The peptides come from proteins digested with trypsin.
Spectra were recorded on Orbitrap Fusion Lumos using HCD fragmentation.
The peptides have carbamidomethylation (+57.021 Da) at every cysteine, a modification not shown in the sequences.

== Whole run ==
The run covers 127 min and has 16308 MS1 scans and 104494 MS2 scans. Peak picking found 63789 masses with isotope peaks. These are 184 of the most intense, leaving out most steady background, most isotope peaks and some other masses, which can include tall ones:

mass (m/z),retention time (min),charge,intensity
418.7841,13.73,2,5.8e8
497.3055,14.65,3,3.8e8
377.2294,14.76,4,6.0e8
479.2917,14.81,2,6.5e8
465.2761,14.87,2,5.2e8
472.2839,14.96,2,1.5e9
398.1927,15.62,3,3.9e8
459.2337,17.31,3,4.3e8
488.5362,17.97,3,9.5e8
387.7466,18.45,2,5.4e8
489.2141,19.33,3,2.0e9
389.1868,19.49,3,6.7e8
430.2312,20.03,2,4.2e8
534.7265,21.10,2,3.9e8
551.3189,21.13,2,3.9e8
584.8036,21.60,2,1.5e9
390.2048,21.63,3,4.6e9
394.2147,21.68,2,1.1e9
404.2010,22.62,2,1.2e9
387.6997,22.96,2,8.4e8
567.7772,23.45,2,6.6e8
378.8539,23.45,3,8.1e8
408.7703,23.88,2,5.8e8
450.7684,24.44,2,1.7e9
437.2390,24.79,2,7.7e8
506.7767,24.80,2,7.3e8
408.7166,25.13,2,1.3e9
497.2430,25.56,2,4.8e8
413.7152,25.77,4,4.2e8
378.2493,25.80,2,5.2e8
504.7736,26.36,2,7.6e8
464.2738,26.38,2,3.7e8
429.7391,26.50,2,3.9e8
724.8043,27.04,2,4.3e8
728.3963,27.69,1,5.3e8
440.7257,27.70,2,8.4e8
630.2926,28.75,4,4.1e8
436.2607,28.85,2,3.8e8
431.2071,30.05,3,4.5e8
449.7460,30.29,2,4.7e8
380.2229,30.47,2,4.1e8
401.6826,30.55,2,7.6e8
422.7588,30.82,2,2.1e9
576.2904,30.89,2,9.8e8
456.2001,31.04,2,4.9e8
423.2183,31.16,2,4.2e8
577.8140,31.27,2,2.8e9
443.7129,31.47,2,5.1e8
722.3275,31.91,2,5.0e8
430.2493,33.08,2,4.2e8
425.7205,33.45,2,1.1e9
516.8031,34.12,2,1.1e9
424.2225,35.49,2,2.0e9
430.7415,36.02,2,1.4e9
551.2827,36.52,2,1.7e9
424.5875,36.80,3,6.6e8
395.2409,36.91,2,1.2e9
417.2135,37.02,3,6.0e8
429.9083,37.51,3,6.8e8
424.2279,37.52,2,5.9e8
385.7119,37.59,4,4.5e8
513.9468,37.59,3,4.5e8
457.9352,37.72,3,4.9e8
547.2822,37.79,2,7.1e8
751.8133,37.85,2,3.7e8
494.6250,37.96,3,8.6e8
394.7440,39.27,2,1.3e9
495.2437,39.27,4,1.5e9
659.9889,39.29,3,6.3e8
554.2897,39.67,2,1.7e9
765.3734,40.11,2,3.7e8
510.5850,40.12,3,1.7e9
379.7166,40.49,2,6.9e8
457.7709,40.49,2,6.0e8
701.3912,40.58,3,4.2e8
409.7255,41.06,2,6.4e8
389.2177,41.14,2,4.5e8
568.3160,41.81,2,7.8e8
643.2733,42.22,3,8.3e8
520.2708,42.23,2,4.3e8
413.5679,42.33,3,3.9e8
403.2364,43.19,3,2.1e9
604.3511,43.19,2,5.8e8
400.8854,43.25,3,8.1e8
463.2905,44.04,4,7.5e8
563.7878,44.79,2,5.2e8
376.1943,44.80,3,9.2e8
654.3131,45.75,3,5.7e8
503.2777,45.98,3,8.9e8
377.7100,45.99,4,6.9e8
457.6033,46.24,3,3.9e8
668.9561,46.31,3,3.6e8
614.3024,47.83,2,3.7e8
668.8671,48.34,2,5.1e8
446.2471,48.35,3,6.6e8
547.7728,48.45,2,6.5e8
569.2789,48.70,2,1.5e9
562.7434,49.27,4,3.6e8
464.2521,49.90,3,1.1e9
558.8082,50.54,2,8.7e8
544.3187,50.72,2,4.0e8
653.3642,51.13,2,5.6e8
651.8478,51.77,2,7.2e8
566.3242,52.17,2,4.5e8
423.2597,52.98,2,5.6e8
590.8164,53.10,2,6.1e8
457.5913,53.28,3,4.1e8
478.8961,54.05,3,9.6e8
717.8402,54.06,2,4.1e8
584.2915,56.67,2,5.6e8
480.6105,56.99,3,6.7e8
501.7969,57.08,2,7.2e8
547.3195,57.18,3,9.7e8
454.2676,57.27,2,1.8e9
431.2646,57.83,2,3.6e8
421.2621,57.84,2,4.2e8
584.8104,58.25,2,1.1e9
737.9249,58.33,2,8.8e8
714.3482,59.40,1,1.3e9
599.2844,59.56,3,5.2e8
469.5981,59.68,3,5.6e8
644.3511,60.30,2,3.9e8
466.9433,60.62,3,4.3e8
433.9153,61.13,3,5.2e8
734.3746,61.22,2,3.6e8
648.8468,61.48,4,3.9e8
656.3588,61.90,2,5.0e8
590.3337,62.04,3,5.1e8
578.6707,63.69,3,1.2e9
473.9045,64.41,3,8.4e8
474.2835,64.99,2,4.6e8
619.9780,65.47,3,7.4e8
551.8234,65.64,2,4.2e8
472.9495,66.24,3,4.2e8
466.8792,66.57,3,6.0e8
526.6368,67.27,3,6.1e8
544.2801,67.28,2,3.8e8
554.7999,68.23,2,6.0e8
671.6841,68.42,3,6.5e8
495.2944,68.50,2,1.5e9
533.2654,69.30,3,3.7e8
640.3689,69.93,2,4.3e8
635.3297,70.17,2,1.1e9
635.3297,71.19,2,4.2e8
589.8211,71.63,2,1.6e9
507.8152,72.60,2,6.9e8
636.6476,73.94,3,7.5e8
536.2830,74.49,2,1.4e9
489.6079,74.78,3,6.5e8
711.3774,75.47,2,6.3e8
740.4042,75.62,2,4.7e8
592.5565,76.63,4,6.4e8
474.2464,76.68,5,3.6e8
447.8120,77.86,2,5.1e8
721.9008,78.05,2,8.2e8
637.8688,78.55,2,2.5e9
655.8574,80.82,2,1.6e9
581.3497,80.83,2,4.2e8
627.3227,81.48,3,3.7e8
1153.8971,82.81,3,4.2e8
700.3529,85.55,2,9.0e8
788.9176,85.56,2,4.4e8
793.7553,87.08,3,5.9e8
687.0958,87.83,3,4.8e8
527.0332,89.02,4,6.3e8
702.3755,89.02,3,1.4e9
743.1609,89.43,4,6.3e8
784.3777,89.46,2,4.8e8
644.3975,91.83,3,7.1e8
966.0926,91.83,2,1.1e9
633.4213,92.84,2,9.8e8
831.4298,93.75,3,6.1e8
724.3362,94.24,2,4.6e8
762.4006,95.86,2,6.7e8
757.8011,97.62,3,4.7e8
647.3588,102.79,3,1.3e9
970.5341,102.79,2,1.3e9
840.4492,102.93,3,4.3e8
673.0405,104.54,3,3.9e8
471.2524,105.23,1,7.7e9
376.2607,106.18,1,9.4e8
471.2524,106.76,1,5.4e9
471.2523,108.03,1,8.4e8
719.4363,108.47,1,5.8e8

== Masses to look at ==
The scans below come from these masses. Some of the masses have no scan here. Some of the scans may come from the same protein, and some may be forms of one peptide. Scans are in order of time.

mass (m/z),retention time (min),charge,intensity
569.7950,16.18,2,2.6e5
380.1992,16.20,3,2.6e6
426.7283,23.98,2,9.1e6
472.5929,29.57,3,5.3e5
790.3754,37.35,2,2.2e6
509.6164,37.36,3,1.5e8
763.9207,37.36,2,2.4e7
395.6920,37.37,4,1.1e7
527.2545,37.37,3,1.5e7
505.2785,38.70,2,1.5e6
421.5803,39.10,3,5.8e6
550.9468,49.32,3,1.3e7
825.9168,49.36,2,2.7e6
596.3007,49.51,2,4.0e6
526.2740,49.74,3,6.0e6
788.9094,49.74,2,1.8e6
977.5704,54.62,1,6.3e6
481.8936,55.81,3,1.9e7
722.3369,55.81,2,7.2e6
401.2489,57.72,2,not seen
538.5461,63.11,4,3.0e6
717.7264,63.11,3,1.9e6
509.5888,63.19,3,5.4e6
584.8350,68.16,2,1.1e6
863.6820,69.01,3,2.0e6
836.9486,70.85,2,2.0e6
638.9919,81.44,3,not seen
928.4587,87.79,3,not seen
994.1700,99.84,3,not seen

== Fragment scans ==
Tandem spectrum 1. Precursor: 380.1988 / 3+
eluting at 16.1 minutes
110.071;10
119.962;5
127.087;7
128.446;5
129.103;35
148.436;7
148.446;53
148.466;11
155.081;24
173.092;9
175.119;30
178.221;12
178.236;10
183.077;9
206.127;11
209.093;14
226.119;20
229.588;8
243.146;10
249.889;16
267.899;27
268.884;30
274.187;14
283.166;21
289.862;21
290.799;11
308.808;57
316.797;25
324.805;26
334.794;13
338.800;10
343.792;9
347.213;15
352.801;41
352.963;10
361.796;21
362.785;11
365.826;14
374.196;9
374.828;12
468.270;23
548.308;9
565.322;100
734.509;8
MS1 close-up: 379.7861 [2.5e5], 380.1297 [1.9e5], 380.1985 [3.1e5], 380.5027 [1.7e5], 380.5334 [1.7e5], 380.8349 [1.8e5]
Annotated peaks:
* 110.071 = immonium H
* 173.092 = a2
* 175.119 = y1
* 183.077 = b2-H2O
* 206.127 = y3++
* 274.187 = y2
* 283.166 = y5++
* 347.213 = y6++
* 374.196 = prec-H2O+++
* 468.270 = y4
* 565.322 = y5
Proposed peptide: EAMNKPGHVR
Probability correct: 99%

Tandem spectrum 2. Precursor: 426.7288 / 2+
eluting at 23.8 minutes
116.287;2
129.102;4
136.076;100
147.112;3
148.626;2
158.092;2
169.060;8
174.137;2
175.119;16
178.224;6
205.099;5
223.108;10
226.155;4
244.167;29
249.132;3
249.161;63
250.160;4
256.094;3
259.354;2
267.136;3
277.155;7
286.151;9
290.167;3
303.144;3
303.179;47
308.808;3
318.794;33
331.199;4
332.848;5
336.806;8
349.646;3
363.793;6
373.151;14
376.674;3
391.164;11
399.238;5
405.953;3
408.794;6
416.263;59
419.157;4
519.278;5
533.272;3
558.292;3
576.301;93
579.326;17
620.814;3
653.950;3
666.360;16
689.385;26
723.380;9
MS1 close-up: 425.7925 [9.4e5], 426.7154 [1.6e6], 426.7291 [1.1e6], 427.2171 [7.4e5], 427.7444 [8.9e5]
Annotated peaks:
* 129.102 = y1-H2O
* 136.076 = immonium Y
* 147.112 = y1
* 226.155 = y2-H2O
* 244.167 = y2
* 249.161 = a2
* 277.155 = b2
* 331.199 = y3
* 519.278 = y5
* 558.292 = y6-H2O
* 576.301 = y6
* 689.385 = y7
Proposed peptide: YLGSTSPK
Probability correct: 99%

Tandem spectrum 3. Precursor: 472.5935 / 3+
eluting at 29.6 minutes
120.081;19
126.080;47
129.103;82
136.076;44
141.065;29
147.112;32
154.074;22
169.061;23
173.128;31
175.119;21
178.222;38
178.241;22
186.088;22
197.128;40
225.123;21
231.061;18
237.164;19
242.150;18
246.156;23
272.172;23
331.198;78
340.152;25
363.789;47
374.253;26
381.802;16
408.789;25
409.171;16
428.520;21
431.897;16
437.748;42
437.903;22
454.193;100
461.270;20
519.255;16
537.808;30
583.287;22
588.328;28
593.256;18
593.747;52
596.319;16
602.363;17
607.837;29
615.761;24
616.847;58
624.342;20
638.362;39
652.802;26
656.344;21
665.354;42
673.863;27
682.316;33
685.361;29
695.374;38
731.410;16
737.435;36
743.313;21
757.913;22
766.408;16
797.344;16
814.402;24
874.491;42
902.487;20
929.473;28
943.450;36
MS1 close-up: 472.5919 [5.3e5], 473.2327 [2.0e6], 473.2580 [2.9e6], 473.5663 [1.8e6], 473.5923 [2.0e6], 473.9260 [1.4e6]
Annotated peaks:
* 175.119 = y1
* 237.164 = y4++
* 246.156 = y2
* 374.253 = y3
* 596.319 = b5-H2O
* 602.363 = y5
* 685.361 = b6
* 731.410 = y6
* 814.402 = b7
* 943.450 = b8
Proposed peptide: NLRETAEEVKAR
Probability correct: 90%
Likely co-fragmented peptide: ICSQYAAYGKEK/3 at m/z 473.23, with y1 147.112, y4 461.270, y6 695.374, y7 766.408, y8 929.473

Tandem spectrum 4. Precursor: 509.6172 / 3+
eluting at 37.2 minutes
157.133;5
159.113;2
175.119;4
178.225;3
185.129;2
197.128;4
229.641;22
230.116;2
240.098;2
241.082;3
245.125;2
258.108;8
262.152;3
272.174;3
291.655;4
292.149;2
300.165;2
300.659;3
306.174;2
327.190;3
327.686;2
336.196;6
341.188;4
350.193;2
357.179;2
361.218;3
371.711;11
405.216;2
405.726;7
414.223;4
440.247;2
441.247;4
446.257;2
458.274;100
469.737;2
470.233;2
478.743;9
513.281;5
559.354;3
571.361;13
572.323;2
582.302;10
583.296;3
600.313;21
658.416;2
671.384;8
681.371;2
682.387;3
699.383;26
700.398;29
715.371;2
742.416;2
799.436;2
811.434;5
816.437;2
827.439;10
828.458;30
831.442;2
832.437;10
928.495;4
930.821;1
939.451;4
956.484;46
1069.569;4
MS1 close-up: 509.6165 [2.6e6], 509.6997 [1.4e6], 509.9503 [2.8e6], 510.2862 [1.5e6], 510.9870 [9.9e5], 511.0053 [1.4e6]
Annotated peaks:
* 175.119 = y1
* 197.128 = PV internal
* 229.641 = y4++
* 230.116 = EQ-CO internal
* 240.098 = EQ-H2O internal
* 245.125 = y2-NH3
* 258.108 = EQ internal
* 262.152 = y2
* 291.655 = b5-H2O++
* 292.149 = b5-NH3++
* 300.659 = b5++
* 341.188 = b6-H2O++
* 350.193 = b6++
* 357.179 = VQE internal
* 361.218 = y3
* 405.216 = b7-H2O++
* 405.726 = y7-H2O++
* 414.223 = b7++
* 441.247 = y4-NH3
* 458.274 = y4
* 469.737 = b8-H2O++
* 470.233 = b8-NH3++
* 478.743 = b8++
* 513.281 = b4
* 571.361 = y5
* 582.302 = b5-H2O
* 600.313 = b5
* 671.384 = a6
* 681.371 = b6-H2O
* 682.387 = y6-H2O
* 699.383 = b6
* 700.398 = y6
* 811.434 = y7-NH3
* 827.439 = b7
* 828.458 = y7
* 939.451 = b8-NH3
* 956.484 = b8
* 1069.569 = b9
Proposed peptide: VREQSVQEIPVSR
Probability correct: 99%

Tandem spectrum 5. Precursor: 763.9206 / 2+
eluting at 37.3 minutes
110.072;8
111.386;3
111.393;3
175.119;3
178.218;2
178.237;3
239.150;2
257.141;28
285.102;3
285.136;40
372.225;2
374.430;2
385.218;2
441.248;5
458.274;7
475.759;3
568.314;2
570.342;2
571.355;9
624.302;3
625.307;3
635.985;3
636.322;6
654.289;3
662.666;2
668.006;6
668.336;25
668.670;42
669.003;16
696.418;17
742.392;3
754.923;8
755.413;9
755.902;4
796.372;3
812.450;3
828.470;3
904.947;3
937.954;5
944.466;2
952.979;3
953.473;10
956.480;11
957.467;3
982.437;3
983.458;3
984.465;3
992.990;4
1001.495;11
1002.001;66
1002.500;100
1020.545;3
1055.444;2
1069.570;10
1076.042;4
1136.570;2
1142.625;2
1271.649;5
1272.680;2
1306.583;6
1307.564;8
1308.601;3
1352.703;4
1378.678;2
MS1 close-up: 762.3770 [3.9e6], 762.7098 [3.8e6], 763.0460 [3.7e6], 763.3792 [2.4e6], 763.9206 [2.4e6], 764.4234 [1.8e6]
Same neutral mass as scan 4, at another charge and at about the same time. Recurring here: that scan's b8, b9, y1, y4, y5 and y7.
Annotated peaks:
* 175.119 = y1
* 239.150 = b2-NH3
* 385.218 = b3
* 441.248 = y4-NH3
* 458.274 = y4
* 571.355 = y5
* 636.322 = y11++
* 668.336 = b12-NH3++
* 754.923 = prec-H2O++
* 755.413 = prec-NH3++
* 828.470 = y7
* 956.480 = b8
* 1069.570 = b9
* 1142.625 = y10
* 1271.649 = y11
* 1352.703 = b12
Proposed peptide: VREQSVQEIPVSR
Probability correct: 99%

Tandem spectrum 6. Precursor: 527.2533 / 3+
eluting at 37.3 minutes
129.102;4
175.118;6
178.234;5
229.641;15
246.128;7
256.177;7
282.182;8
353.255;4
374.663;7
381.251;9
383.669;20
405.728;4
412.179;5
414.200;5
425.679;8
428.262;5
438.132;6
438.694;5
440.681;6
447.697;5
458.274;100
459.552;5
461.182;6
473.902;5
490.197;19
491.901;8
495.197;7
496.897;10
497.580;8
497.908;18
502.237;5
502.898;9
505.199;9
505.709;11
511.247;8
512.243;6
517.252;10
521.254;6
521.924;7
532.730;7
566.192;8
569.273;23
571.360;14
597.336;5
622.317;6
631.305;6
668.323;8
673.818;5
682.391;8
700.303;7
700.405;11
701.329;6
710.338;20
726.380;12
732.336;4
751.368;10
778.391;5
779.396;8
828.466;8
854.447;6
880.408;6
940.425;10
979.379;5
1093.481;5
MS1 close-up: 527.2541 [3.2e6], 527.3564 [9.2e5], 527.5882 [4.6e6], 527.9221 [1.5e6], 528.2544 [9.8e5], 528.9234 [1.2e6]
Against scan 4, this peptide measures about 52.91 Da heavier. Shared peaks include scan 4's y1, y4, y4++, y5, y6 and y7. Moved by the same mass, divided by the ion's charge: that scan's b4 to 566.192, b7++ to 440.681, b8++ to 505.199.
Annotated peaks:
* 175.118 = y1
* 229.641 = y4++
* 256.177 = b2
* 405.728 = y7-H2O++
* 438.132 = b3
* 440.681 = b7++
* 458.274 = y4
* 505.199 = b8++
* 521.254 = prec-H2O+++
* 566.192 = b4
* 571.360 = y5
* 682.391 = y6-H2O
* 700.405 = y6
* 732.336 = y12-NH3++
* 828.466 = y7
Proposed peptide: VREQSVQEIPVSR and an iron(III) ion in place of three protons (+52.911 Da), position not fixed by the fragments
Probability correct: 90%

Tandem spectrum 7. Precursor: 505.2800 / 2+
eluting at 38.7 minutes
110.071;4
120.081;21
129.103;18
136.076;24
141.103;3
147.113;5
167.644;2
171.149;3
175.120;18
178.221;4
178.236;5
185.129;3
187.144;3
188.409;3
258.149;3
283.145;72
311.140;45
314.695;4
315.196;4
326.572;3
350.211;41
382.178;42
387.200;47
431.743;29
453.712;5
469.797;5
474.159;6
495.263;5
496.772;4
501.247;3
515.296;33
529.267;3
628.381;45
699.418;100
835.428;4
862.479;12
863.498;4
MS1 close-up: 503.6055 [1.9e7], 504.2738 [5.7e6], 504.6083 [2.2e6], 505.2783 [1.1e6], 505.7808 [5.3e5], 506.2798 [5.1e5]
Annotated peaks:
* 120.081 = immonium F
* 136.076 = immonium Y
* 175.120 = y1
* 185.129 = AL internal
* 258.149 = y4++
* 283.145 = a2
* 311.140 = b2
* 314.695 = y5++
* 350.211 = y6++
* 382.178 = b3
* 387.200 = y3
* 431.743 = y7++
* 495.263 = b4
* 515.296 = y4
* 628.381 = y5
* 699.418 = y6
* 862.479 = y7
Proposed peptide: FYALKPDR
Probability correct: 99%

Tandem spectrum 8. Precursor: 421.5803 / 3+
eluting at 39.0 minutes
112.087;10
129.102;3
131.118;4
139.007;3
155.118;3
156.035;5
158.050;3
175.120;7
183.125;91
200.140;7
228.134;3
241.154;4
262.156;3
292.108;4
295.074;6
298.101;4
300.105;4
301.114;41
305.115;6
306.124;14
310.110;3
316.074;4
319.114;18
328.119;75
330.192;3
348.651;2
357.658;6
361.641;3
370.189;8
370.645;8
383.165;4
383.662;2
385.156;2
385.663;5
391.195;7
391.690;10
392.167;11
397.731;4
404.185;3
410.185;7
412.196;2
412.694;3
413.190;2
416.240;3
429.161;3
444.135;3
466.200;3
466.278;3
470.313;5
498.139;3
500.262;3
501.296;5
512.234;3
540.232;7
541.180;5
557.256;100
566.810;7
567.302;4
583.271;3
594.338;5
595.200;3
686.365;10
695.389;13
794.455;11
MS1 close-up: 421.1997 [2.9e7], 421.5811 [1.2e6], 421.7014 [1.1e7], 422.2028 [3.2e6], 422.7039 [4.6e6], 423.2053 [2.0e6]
Annotated peaks:
* 112.087 = immonium R-NH3
* 129.102 = y1-H2O
* 397.731 = y6++
* 466.278 = y3
* 566.810 = y9-NH3++
* 594.338 = y4
* 695.389 = y5
* 794.455 = y6
Proposed peptide: LQNIVTQYRK
Probability correct: 90%

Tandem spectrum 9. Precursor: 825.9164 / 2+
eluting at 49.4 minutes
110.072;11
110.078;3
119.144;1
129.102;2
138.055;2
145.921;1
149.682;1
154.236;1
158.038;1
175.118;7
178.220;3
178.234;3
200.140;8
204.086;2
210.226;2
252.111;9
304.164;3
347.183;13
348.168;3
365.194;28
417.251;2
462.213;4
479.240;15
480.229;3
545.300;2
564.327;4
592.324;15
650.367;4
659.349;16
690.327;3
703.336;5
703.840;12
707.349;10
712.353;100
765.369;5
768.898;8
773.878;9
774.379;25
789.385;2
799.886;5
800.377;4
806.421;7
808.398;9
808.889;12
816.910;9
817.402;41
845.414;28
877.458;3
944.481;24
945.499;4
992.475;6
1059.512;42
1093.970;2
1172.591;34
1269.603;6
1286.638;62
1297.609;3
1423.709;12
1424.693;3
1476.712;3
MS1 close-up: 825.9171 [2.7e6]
Annotated peaks:
* 110.072 = immonium H
* 175.118 = y1
* 200.140 = a2
* 252.111 = HN internal
* 304.164 = y2
* 347.183 = b3-H2O
* 348.168 = b3-NH3
* 365.194 = b3
* 417.251 = y3
* 462.213 = b4-NH3
* 479.240 = b4
* 545.300 = y4
* 564.327 = a5
* 592.324 = b5
* 659.349 = y5
* 690.327 = b6-NH3
* 703.336 = y12-H2O++
* 703.840 = y12-NH3++
* 707.349 = b6
* 712.353 = y12++
* 768.898 = y13++
* 774.379 = y6
* 789.385 = b7-NH3
* 806.421 = b7
* 816.910 = prec-H2O++
* 817.402 = prec-NH3++
* 845.414 = y7
* 877.458 = b8
* 944.481 = y8
* 992.475 = b9
* 1059.512 = y9
* 1172.591 = y10
* 1269.603 = y11-NH3
* 1286.638 = y11
* 1423.709 = y12
* 1476.712 = b13
Proposed peptide: NLHNLDVADNQLER
Probability correct: 99%

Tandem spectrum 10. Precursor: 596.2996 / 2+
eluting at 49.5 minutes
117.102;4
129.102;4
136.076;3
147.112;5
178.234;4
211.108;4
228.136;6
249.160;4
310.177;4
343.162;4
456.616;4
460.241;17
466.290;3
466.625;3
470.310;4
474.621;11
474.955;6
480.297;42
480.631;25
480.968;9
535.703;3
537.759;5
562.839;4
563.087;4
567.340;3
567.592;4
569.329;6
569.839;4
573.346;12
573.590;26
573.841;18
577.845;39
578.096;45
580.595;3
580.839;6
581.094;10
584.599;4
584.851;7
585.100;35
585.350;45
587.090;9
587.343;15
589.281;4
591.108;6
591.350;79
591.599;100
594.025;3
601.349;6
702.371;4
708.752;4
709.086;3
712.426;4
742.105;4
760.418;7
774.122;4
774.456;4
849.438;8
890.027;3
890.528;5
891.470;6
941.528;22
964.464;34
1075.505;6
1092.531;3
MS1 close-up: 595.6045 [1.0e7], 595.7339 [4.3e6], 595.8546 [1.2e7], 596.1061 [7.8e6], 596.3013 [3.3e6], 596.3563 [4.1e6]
Annotated peaks:
* 129.102 = y1-H2O
* 147.112 = y1
* 211.108 = b2-NH3
* 228.136 = b2
* 343.162 = b3
* 460.241 = y4
* 537.759 = y9-H2O++
* 589.281 = y5
* 702.371 = y6
* 849.438 = y7
* 964.464 = y8
* 1075.505 = y9-NH3
* 1092.531 = y9
Proposed peptide: VQDFLEPSEK
Probability correct: 90%

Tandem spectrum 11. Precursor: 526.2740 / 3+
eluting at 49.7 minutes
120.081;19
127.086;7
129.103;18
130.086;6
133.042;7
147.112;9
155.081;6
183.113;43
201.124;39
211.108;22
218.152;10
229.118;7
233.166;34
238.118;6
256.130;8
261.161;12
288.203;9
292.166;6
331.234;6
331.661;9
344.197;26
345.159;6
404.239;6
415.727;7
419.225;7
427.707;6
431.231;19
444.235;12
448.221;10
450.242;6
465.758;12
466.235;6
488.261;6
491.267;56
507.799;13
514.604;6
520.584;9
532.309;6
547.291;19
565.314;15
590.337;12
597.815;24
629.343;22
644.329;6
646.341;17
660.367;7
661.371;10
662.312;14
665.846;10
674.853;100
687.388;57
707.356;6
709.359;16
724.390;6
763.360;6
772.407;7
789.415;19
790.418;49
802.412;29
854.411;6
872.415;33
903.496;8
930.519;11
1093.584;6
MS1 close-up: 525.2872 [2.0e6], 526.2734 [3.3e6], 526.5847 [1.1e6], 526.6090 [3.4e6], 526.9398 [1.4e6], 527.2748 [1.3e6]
Annotated peaks:
* 127.086 = GP-CO internal
* 129.103 = y1-H2O
* 130.086 = y1-NH3
* 133.042 = immonium C(cam)
* 147.112 = y1
* 155.081 = GP internal
* 201.124 = a2
* 211.108 = b2-H2O
* 218.152 = y2
* 229.118 = b2
* 238.118 = GPT-H2O internal
* 256.130 = GPT internal
* 292.166 = YK internal
* 331.234 = y3
* 344.197 = y6++
* 345.159 = CLA internal
* 431.231 = y11+++
* 465.758 = y8++
* 466.235 = b5-H2O
* 491.267 = y4
* 547.291 = y9++
* 590.337 = y5
* 597.815 = y10++
* 646.341 = y11++
* 665.846 = y12-H2O++
* 674.853 = y12++
* 687.388 = y6
* 724.390 = y13++
* 802.412 = y7
* 872.415 = b8-H2O
* 930.519 = y8
* 1093.584 = y9
Proposed peptide: EVGPTYKDPVCLAK
Probability correct: 99%
Likely co-fragmented peptide: FLEQLSGAGK/2 at m/z 525.29, with b2 261.161, y5 419.225, y6 532.309, y7 660.367, y8 789.415

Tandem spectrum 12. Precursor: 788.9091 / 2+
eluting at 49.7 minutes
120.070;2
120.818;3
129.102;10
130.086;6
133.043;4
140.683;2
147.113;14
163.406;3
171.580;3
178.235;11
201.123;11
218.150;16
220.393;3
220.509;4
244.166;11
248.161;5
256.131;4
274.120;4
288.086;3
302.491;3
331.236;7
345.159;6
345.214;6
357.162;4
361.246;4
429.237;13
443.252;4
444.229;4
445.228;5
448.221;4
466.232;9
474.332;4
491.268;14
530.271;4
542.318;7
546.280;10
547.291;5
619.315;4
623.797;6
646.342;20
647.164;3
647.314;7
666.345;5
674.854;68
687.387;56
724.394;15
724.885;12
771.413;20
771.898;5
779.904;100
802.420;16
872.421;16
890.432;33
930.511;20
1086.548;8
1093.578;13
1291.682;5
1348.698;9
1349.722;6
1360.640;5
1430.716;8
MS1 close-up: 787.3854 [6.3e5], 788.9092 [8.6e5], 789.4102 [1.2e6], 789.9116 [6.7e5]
The same neutral mass as scan 11, at another charge and at about the same time. The peaks in common include scan 11's y6, y7, y8, y9, y9++, y11++, y12++ and y13++.
Annotated peaks:
* 129.102 = y1-H2O
* 130.086 = y1-NH3
* 133.043 = immonium C(cam)
* 147.113 = y1
* 201.123 = a2
* 218.150 = y2
* 256.131 = GPT internal
* 331.236 = y3
* 345.159 = CLA internal
* 357.162 = PVC internal
* 444.229 = VCLA internal
* 466.232 = b5-H2O
* 491.268 = y4
* 547.291 = y9++
* 619.315 = a6
* 623.797 = b11++
* 646.342 = y11++
* 647.314 = b6
* 666.345 = y12-NH3++
* 674.854 = y12++
* 687.387 = y6
* 724.394 = y13++
* 779.904 = prec-H2O++
* 802.420 = y7
* 872.421 = b8-H2O
* 890.432 = b8
* 930.511 = y8
* 1086.548 = b10
* 1093.578 = y9
* 1291.682 = y11
* 1348.698 = y12
* 1430.716 = b13
Proposed peptide: EVGPTYKDPVCLAK
Probability correct: 99%

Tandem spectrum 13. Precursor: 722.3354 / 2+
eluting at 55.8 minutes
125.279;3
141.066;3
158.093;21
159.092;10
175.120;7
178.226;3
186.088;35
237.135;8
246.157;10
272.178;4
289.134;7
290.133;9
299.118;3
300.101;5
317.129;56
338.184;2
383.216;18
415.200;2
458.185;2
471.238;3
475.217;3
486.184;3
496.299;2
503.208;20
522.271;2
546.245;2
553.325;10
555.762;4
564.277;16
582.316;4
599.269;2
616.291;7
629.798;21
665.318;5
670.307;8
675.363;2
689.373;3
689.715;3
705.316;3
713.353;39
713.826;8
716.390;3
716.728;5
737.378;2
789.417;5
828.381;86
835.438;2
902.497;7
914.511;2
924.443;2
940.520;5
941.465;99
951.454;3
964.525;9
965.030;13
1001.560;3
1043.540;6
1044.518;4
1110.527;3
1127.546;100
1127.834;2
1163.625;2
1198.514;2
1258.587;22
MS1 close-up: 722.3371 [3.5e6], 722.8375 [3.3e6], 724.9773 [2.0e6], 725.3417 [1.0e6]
Annotated peaks:
* 158.093 = a2
* 159.092 = immonium W
* 175.120 = y1
* 186.088 = b2
* 246.157 = y2
* 289.134 = a3
* 299.118 = b3-H2O
* 300.101 = b3-NH3
* 317.129 = b3
* 383.216 = y3
* 415.200 = WID internal
* 471.238 = y8++
* 475.217 = a4
* 486.184 = b4-NH3
* 496.299 = y4
* 503.208 = b4
* 553.325 = y5
* 555.762 = y9-NH3++
* 564.277 = y9++
* 599.269 = b5-NH3
* 616.291 = b5
* 629.798 = y10++
* 665.318 = y11++
* 713.353 = y6
* 713.826 = prec-NH3++
* 828.381 = y7
* 924.443 = y8-NH3
* 941.465 = y8
* 1110.527 = y9-NH3
* 1127.546 = y9
* 1198.514 = b10
* 1258.587 = y10
Proposed peptide: NAMWIDCGIHAR
Probability correct: 99%

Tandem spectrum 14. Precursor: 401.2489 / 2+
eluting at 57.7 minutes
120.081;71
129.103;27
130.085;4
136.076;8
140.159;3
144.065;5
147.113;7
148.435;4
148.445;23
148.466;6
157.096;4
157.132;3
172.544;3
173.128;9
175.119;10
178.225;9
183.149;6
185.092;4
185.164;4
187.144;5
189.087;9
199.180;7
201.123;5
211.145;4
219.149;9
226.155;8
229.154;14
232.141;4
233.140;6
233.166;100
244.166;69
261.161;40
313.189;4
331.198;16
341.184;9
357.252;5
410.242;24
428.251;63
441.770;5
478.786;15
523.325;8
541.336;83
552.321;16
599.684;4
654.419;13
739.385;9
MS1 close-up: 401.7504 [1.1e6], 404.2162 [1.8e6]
Annotated peaks:
* 120.081 = immonium F
* 129.103 = y1-H2O
* 130.085 = y1-NH3
* 147.113 = y1
* 157.096 = PS-CO internal
* 183.149 = IP-CO internal
* 185.092 = PS internal
* 211.145 = IP internal
* 226.155 = y2-H2O
* 233.166 = a2
* 244.166 = y2
* 261.161 = b2
* 313.189 = y3-H2O
* 331.198 = y3
* 410.242 = y4-H2O
* 428.251 = y4
* 523.325 = y5-H2O
* 541.336 = y5
* 654.419 = y6
Proposed peptide: FIIPSPK
Probability correct: 99%

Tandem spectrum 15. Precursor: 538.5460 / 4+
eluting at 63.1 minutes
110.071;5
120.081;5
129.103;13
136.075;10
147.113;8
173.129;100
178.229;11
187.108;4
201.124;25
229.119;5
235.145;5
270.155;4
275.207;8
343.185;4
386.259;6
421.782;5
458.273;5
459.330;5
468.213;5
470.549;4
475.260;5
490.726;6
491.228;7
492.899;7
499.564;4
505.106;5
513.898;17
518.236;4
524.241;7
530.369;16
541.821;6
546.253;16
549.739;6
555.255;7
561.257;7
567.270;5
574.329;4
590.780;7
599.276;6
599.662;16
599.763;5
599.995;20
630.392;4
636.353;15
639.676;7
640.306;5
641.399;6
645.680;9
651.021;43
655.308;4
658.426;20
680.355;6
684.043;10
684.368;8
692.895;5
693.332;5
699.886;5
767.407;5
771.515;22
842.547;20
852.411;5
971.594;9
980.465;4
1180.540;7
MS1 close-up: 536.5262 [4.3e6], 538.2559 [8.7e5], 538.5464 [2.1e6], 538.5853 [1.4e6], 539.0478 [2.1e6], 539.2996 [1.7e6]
Annotated peaks:
* 110.071 = immonium H
* 120.081 = immonium F
* 129.103 = y1-H2O
* 147.113 = y1
* 173.129 = a2
* 201.124 = b2
* 275.207 = y2
* 386.259 = y7++
* 421.782 = y8++
* 459.330 = y4
* 530.369 = y5
* 541.821 = y10-NH3++
* 599.662 = y16+++
* 599.995 = y16+++ isotope
* 636.353 = y12++
* 641.399 = y6-NH3
* 651.021 = y18+++
* 655.308 = b12++
* 658.426 = y6
* 680.355 = PHQFLG internal
* 684.043 = y19+++
* 692.895 = y13++
* 771.515 = y7
* 842.547 = y8
* 971.594 = y9
Proposed peptide: TVGPHQFLGDQEAIQAAIKK
Probability correct: 99%

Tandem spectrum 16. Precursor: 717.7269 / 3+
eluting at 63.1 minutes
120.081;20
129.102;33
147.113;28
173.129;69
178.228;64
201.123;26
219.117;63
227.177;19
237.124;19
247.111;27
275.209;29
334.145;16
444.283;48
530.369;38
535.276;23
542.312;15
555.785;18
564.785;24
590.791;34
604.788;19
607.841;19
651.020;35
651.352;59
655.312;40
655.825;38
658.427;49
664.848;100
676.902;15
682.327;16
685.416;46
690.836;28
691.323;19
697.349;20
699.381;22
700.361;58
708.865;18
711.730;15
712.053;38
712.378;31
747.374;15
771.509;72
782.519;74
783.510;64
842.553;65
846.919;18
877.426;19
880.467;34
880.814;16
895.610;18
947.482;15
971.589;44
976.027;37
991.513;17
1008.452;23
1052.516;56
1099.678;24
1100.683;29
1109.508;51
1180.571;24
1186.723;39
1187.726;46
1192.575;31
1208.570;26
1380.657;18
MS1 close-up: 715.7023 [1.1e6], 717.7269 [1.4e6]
The same neutral mass as scan 15, in a different charge state and at about the same time. Recurring here: scan 15's y1, y2, y5, y6, y7, y8, y9 and y18+++.
Annotated peaks:
* 120.081 = immonium F
* 129.102 = y1-H2O
* 147.113 = y1
* 173.129 = a2
* 201.123 = b2
* 275.209 = y2
* 530.369 = y5
* 590.791 = b11++
* 607.841 = y11++
* 651.020 = y18+++
* 651.352 = y18+++ isotope
* 655.312 = b12++
* 658.427 = y6
* 690.836 = b13++
* 712.053 = prec-NH3+++
* 747.374 = b14++
* 771.509 = y7
* 842.553 = y8
* 846.919 = b16++
* 880.467 = b8
* 971.589 = y9
* 976.027 = y18++
* 1052.516 = b10
* 1180.571 = b11
* 1380.657 = b13
Proposed peptide: TVGPHQFLGDQEAIQAAIKK
Probability correct: 99%
Likely co-fragmented peptide: M[Oxidation]VSGFIPLKPTVK/2 at m/z 716.92, with b2 247.111, b3 334.145, y4 444.283, y7 782.519, y11 1186.723

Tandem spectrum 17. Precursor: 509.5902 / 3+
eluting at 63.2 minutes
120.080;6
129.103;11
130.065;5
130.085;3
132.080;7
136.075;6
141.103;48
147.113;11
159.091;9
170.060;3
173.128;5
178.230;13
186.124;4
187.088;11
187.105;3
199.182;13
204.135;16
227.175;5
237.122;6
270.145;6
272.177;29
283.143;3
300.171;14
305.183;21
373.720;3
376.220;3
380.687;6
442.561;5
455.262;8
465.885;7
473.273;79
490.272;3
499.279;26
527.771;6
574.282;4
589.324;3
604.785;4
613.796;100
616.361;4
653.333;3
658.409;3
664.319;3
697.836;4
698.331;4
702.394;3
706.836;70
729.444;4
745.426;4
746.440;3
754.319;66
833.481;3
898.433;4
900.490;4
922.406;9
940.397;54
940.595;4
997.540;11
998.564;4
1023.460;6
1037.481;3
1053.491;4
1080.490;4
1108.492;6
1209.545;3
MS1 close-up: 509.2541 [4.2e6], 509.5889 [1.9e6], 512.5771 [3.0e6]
Annotated peaks:
* 120.080 = immonium F
* 129.103 = y1-H2O
* 130.085 = y1-NH3
* 136.075 = immonium Y
* 147.113 = y1
* 159.091 = immonium W
* 186.124 = y2-H2O
* 204.135 = y2
* 270.145 = PAT internal
* 272.177 = a2
* 300.171 = b2
* 305.183 = y3
* 376.220 = y4
* 455.262 = y5-H2O
* 473.273 = y5
* 527.771 = y9++
* 604.785 = y11-H2O++
* 613.796 = y11++
* 697.836 = y12-H2O++
* 698.331 = y12-H2O++ isotope
* 706.836 = y12++
* 898.433 = y8
* 1053.491 = b8
Proposed peptide: LWGDRYFDPATGK via the M+1 peak
Probability correct: 99%

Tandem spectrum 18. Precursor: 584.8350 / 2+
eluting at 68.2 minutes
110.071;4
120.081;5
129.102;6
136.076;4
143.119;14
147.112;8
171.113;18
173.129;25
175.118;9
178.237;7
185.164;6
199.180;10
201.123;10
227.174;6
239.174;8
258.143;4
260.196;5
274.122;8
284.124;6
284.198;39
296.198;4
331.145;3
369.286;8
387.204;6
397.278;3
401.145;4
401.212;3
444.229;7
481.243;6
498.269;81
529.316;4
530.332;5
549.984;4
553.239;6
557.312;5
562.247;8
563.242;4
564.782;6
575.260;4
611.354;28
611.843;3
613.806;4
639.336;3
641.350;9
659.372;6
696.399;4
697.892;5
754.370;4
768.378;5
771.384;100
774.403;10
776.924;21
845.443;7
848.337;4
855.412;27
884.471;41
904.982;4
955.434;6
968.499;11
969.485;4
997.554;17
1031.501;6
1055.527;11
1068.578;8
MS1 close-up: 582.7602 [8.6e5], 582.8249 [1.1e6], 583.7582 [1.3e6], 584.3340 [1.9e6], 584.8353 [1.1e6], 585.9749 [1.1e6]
Annotated peaks:
* 143.119 = a2
* 171.113 = b2
* 175.118 = y1
* 199.180 = LI-CO internal
* 227.174 = LI internal
* 274.122 = IC internal
* 284.198 = b3
* 369.286 = a4
* 387.204 = LIC internal
* 397.278 = b4
* 401.212 = y3
* 481.243 = y4-NH3
* 498.269 = y4
* 529.316 = a5
* 557.312 = b5
* 611.354 = y5
* 754.370 = y6-NH3
* 771.384 = y6
* 884.471 = y7
* 997.554 = y8
* 1068.578 = y9
Proposed peptide: VALICLPPER via the M+1 peak
Probability correct: 99%

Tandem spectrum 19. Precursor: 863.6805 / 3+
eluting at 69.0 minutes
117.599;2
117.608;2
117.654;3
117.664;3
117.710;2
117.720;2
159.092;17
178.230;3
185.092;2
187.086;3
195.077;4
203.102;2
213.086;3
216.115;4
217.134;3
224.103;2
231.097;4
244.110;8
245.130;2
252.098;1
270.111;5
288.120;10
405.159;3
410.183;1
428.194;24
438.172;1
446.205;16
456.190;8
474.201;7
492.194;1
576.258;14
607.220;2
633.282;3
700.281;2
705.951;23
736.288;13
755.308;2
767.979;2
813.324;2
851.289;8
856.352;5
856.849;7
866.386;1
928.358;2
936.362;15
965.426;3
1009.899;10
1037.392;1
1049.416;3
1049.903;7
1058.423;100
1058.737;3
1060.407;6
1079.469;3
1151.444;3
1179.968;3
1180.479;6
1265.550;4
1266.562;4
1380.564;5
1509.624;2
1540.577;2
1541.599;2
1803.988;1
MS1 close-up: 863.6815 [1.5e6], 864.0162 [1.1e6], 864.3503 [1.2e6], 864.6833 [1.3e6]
Annotated peaks:
* 159.092 = immonium W
* 185.092 = PS internal
* 203.102 = a2
* 213.086 = b2-H2O
* 216.115 = GW-CO internal
* 217.134 = PF-CO internal
* 231.097 = b2
* 244.110 = GW internal
* 245.130 = PF internal
* 270.111 = b3-H2O
* 288.120 = b3
* 405.159 = PFC internal
* 446.205 = a4
* 456.190 = b4-H2O
* 474.201 = b4
* 492.194 = PFCS internal
* 576.258 = y5
* 607.220 = PFCSD internal
* 633.282 = y10++
* 736.288 = y6
* 755.308 = y12++
* 767.979 = y18+++
* 856.352 = y14++
* 856.849 = y14++ isotope
* 936.362 = y15++
* 965.426 = y8
* 1009.899 = y16++
* 1049.416 = y17-H2O++
* 1049.903 = y17-NH3++
* 1058.423 = y17++
* 1079.469 = y9
* 1151.444 = y18++
* 1179.968 = y19++
* 1180.479 = y19++ isotope
* 1265.550 = y10
* 1266.562 = y10 isotope
* 1380.564 = y11
* 1509.624 = y12
Proposed peptide: ETGWPFCSDEDWNTKCPSGCR
Probability correct: 99%

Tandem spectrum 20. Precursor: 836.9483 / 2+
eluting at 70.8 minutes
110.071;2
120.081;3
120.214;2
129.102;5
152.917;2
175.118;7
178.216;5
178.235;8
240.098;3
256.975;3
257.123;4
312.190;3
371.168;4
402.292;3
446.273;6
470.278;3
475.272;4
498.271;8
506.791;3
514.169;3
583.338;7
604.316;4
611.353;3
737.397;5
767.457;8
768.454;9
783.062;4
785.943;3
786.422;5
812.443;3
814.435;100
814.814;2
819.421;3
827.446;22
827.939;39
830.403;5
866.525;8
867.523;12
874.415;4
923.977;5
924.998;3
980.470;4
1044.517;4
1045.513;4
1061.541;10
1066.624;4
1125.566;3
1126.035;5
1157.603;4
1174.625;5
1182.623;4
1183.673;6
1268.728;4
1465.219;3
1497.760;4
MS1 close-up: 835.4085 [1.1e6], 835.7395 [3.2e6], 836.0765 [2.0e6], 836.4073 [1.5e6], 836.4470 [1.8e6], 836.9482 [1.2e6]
Annotated peaks:
* 175.118 = y1
* 312.190 = b3
* 470.278 = a4
* 475.272 = y4
* 498.271 = b4
* 604.316 = y5
* 611.353 = b5
* 737.397 = y13++
* 827.446 = prec-H2O++
* 827.939 = prec-NH3++
* 874.415 = y8-NH3
* 1044.517 = y10-NH3
* 1045.513 = y10-NH3 isotope
* 1061.541 = y10
* 1157.603 = y11-NH3
* 1174.625 = y11
* 1497.760 = b14
Proposed peptide: TPLWIGLASEEGSRR via the M+1 peak
Probability correct: 99%

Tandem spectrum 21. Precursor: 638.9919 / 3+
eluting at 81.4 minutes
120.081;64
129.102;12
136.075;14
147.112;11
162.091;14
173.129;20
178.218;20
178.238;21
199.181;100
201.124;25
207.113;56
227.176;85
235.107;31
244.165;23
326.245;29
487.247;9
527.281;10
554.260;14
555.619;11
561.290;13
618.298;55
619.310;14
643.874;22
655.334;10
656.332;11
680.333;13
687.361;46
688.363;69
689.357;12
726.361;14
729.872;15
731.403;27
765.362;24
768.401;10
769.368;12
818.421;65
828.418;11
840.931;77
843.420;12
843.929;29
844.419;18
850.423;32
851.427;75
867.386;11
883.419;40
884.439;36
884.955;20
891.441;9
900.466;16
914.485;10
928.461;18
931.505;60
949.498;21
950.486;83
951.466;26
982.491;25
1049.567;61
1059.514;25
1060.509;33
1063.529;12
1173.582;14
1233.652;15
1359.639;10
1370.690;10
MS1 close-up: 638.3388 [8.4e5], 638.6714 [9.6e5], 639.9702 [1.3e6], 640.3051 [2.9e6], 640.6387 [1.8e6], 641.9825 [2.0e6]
Annotated peaks:
* 120.081 = immonium F
* 129.102 = y1-H2O
* 147.112 = y1
* 207.113 = a2
* 235.107 = b2
* 244.165 = y2
* 487.247 = y4
* 618.298 = y5
* 765.362 = y6
* 840.931 = y15++
* 884.439 = y16++
* 1063.529 = y9
* 1233.652 = y11
* 1370.690 = y12
Proposed peptide: FSPNVHGLIGQFMNEPK
Probability correct: 99%

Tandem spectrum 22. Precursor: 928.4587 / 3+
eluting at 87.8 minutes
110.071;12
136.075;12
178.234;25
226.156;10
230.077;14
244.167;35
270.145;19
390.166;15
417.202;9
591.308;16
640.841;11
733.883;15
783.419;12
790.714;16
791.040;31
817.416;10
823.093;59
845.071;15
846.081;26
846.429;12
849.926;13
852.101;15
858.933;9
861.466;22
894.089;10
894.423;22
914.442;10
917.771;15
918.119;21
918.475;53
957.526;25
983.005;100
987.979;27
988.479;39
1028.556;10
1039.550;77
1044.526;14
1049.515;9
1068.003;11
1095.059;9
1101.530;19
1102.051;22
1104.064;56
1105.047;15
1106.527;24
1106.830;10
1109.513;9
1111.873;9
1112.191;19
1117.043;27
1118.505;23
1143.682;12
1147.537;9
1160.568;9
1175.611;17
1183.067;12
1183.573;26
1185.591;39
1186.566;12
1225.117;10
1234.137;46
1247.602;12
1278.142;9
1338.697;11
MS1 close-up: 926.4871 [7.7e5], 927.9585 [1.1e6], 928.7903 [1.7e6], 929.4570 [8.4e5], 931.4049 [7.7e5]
Annotated peaks:
* 136.075 = immonium Y
* 230.077 = b2
* 390.166 = PYE internal
* 591.308 = y10++
* 640.841 = y11++
* 733.883 = y12++
* 783.419 = y13++
* 823.093 = y21+++
* 852.101 = y22+++
* 861.466 = y15++
* 918.475 = y16++
* 983.005 = y17++
* 1039.550 = y18++
* 1095.059 = y19-H2O++
* 1104.064 = y19++
* 1185.591 = y20++
* 1225.117 = y21-H2O++
* 1234.137 = y21++
Proposed peptide: DNSPYEIENGVVWVPFRGADYSLR
Probability correct: 99%

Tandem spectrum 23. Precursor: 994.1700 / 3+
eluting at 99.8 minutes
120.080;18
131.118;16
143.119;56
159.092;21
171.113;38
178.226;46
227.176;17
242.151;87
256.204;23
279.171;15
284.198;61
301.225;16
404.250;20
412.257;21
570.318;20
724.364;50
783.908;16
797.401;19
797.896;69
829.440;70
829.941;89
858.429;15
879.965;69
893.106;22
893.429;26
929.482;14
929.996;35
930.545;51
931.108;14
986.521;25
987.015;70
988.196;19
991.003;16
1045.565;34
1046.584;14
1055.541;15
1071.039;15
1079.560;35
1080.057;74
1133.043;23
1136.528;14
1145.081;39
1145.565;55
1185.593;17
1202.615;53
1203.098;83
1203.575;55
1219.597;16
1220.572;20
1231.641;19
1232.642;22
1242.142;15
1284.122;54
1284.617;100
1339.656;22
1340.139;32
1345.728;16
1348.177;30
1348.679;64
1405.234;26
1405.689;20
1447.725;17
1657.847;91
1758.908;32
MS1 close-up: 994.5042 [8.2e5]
Annotated peaks:
* 143.119 = a2
* 159.092 = immonium W
* 171.113 = b2
* 256.204 = a3
* 284.198 = b3
* 404.250 = y3
* 412.257 = b4
* 829.440 = y13++
* 829.941 = y13++ isotope
* 879.965 = y14++
* 929.482 = y15++
* 930.545 = y7
* 986.521 = y16++
* 987.015 = y16++ isotope
* 1045.565 = y8
* 1071.039 = y17-NH3++
* 1079.560 = y17++
* 1080.057 = y17++ isotope
* 1145.081 = y18++
* 1220.572 = b10
* 1231.641 = y9
* 1232.642 = y9 isotope
* 1284.122 = y20++
* 1284.617 = y20++ isotope
* 1339.656 = y21-NH3++
* 1657.847 = y13
* 1758.908 = y14
Proposed peptide: GILQYDMWNVTPTDLWDWNLLKEK via the M+2 peak
Probability correct: 98%

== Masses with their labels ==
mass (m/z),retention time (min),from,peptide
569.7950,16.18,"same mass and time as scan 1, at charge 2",EAMNKPGHVR
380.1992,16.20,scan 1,EAMNKPGHVR
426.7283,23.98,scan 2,YLGSTSPK
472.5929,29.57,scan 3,NLRETAEEVKAR
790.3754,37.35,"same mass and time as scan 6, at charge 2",VREQSVQEIPVSR with an iron(III) ion in place of three protons (+52.911 Da); the site is not settled
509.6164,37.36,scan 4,VREQSVQEIPVSR
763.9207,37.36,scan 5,VREQSVQEIPVSR
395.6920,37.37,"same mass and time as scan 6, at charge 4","VREQSVQEIPVSR, carrying an iron(III) ion in place of three protons (+52.911 Da) at an undetermined site"
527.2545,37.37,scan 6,"VREQSVQEIPVSR plus an iron(III) ion in place of three protons (+52.911 Da), site not determined"
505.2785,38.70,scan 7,FYALKPDR
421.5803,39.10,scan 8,LQNIVTQYRK
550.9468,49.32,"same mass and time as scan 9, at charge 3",NLHNLDVADNQLER
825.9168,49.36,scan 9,NLHNLDVADNQLER
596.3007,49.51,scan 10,VQDFLEPSEK
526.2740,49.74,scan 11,EVGPTYKDPVCLAK
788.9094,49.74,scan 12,EVGPTYKDPVCLAK
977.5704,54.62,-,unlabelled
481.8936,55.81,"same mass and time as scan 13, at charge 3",NAMWIDCGIHAR
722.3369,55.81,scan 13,NAMWIDCGIHAR
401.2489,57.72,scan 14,FIIPSPK
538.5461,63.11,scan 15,TVGPHQFLGDQEAIQAAIKK
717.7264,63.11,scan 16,TVGPHQFLGDQEAIQAAIKK
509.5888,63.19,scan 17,LWGDRYFDPATGK via the M+1 peak
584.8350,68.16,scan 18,VALICLPPER via the M+1 peak
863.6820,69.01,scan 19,ETGWPFCSDEDWNTKCPSGCR
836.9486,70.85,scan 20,TPLWIGLASEEGSRR via the M+1 peak
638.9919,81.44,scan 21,FSPNVHGLIGQFMNEPK
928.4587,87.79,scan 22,DNSPYEIENGVVWVPFRGADYSLR
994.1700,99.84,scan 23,GILQYDMWNVTPTDLWDWNLLKEK via the M+2 peak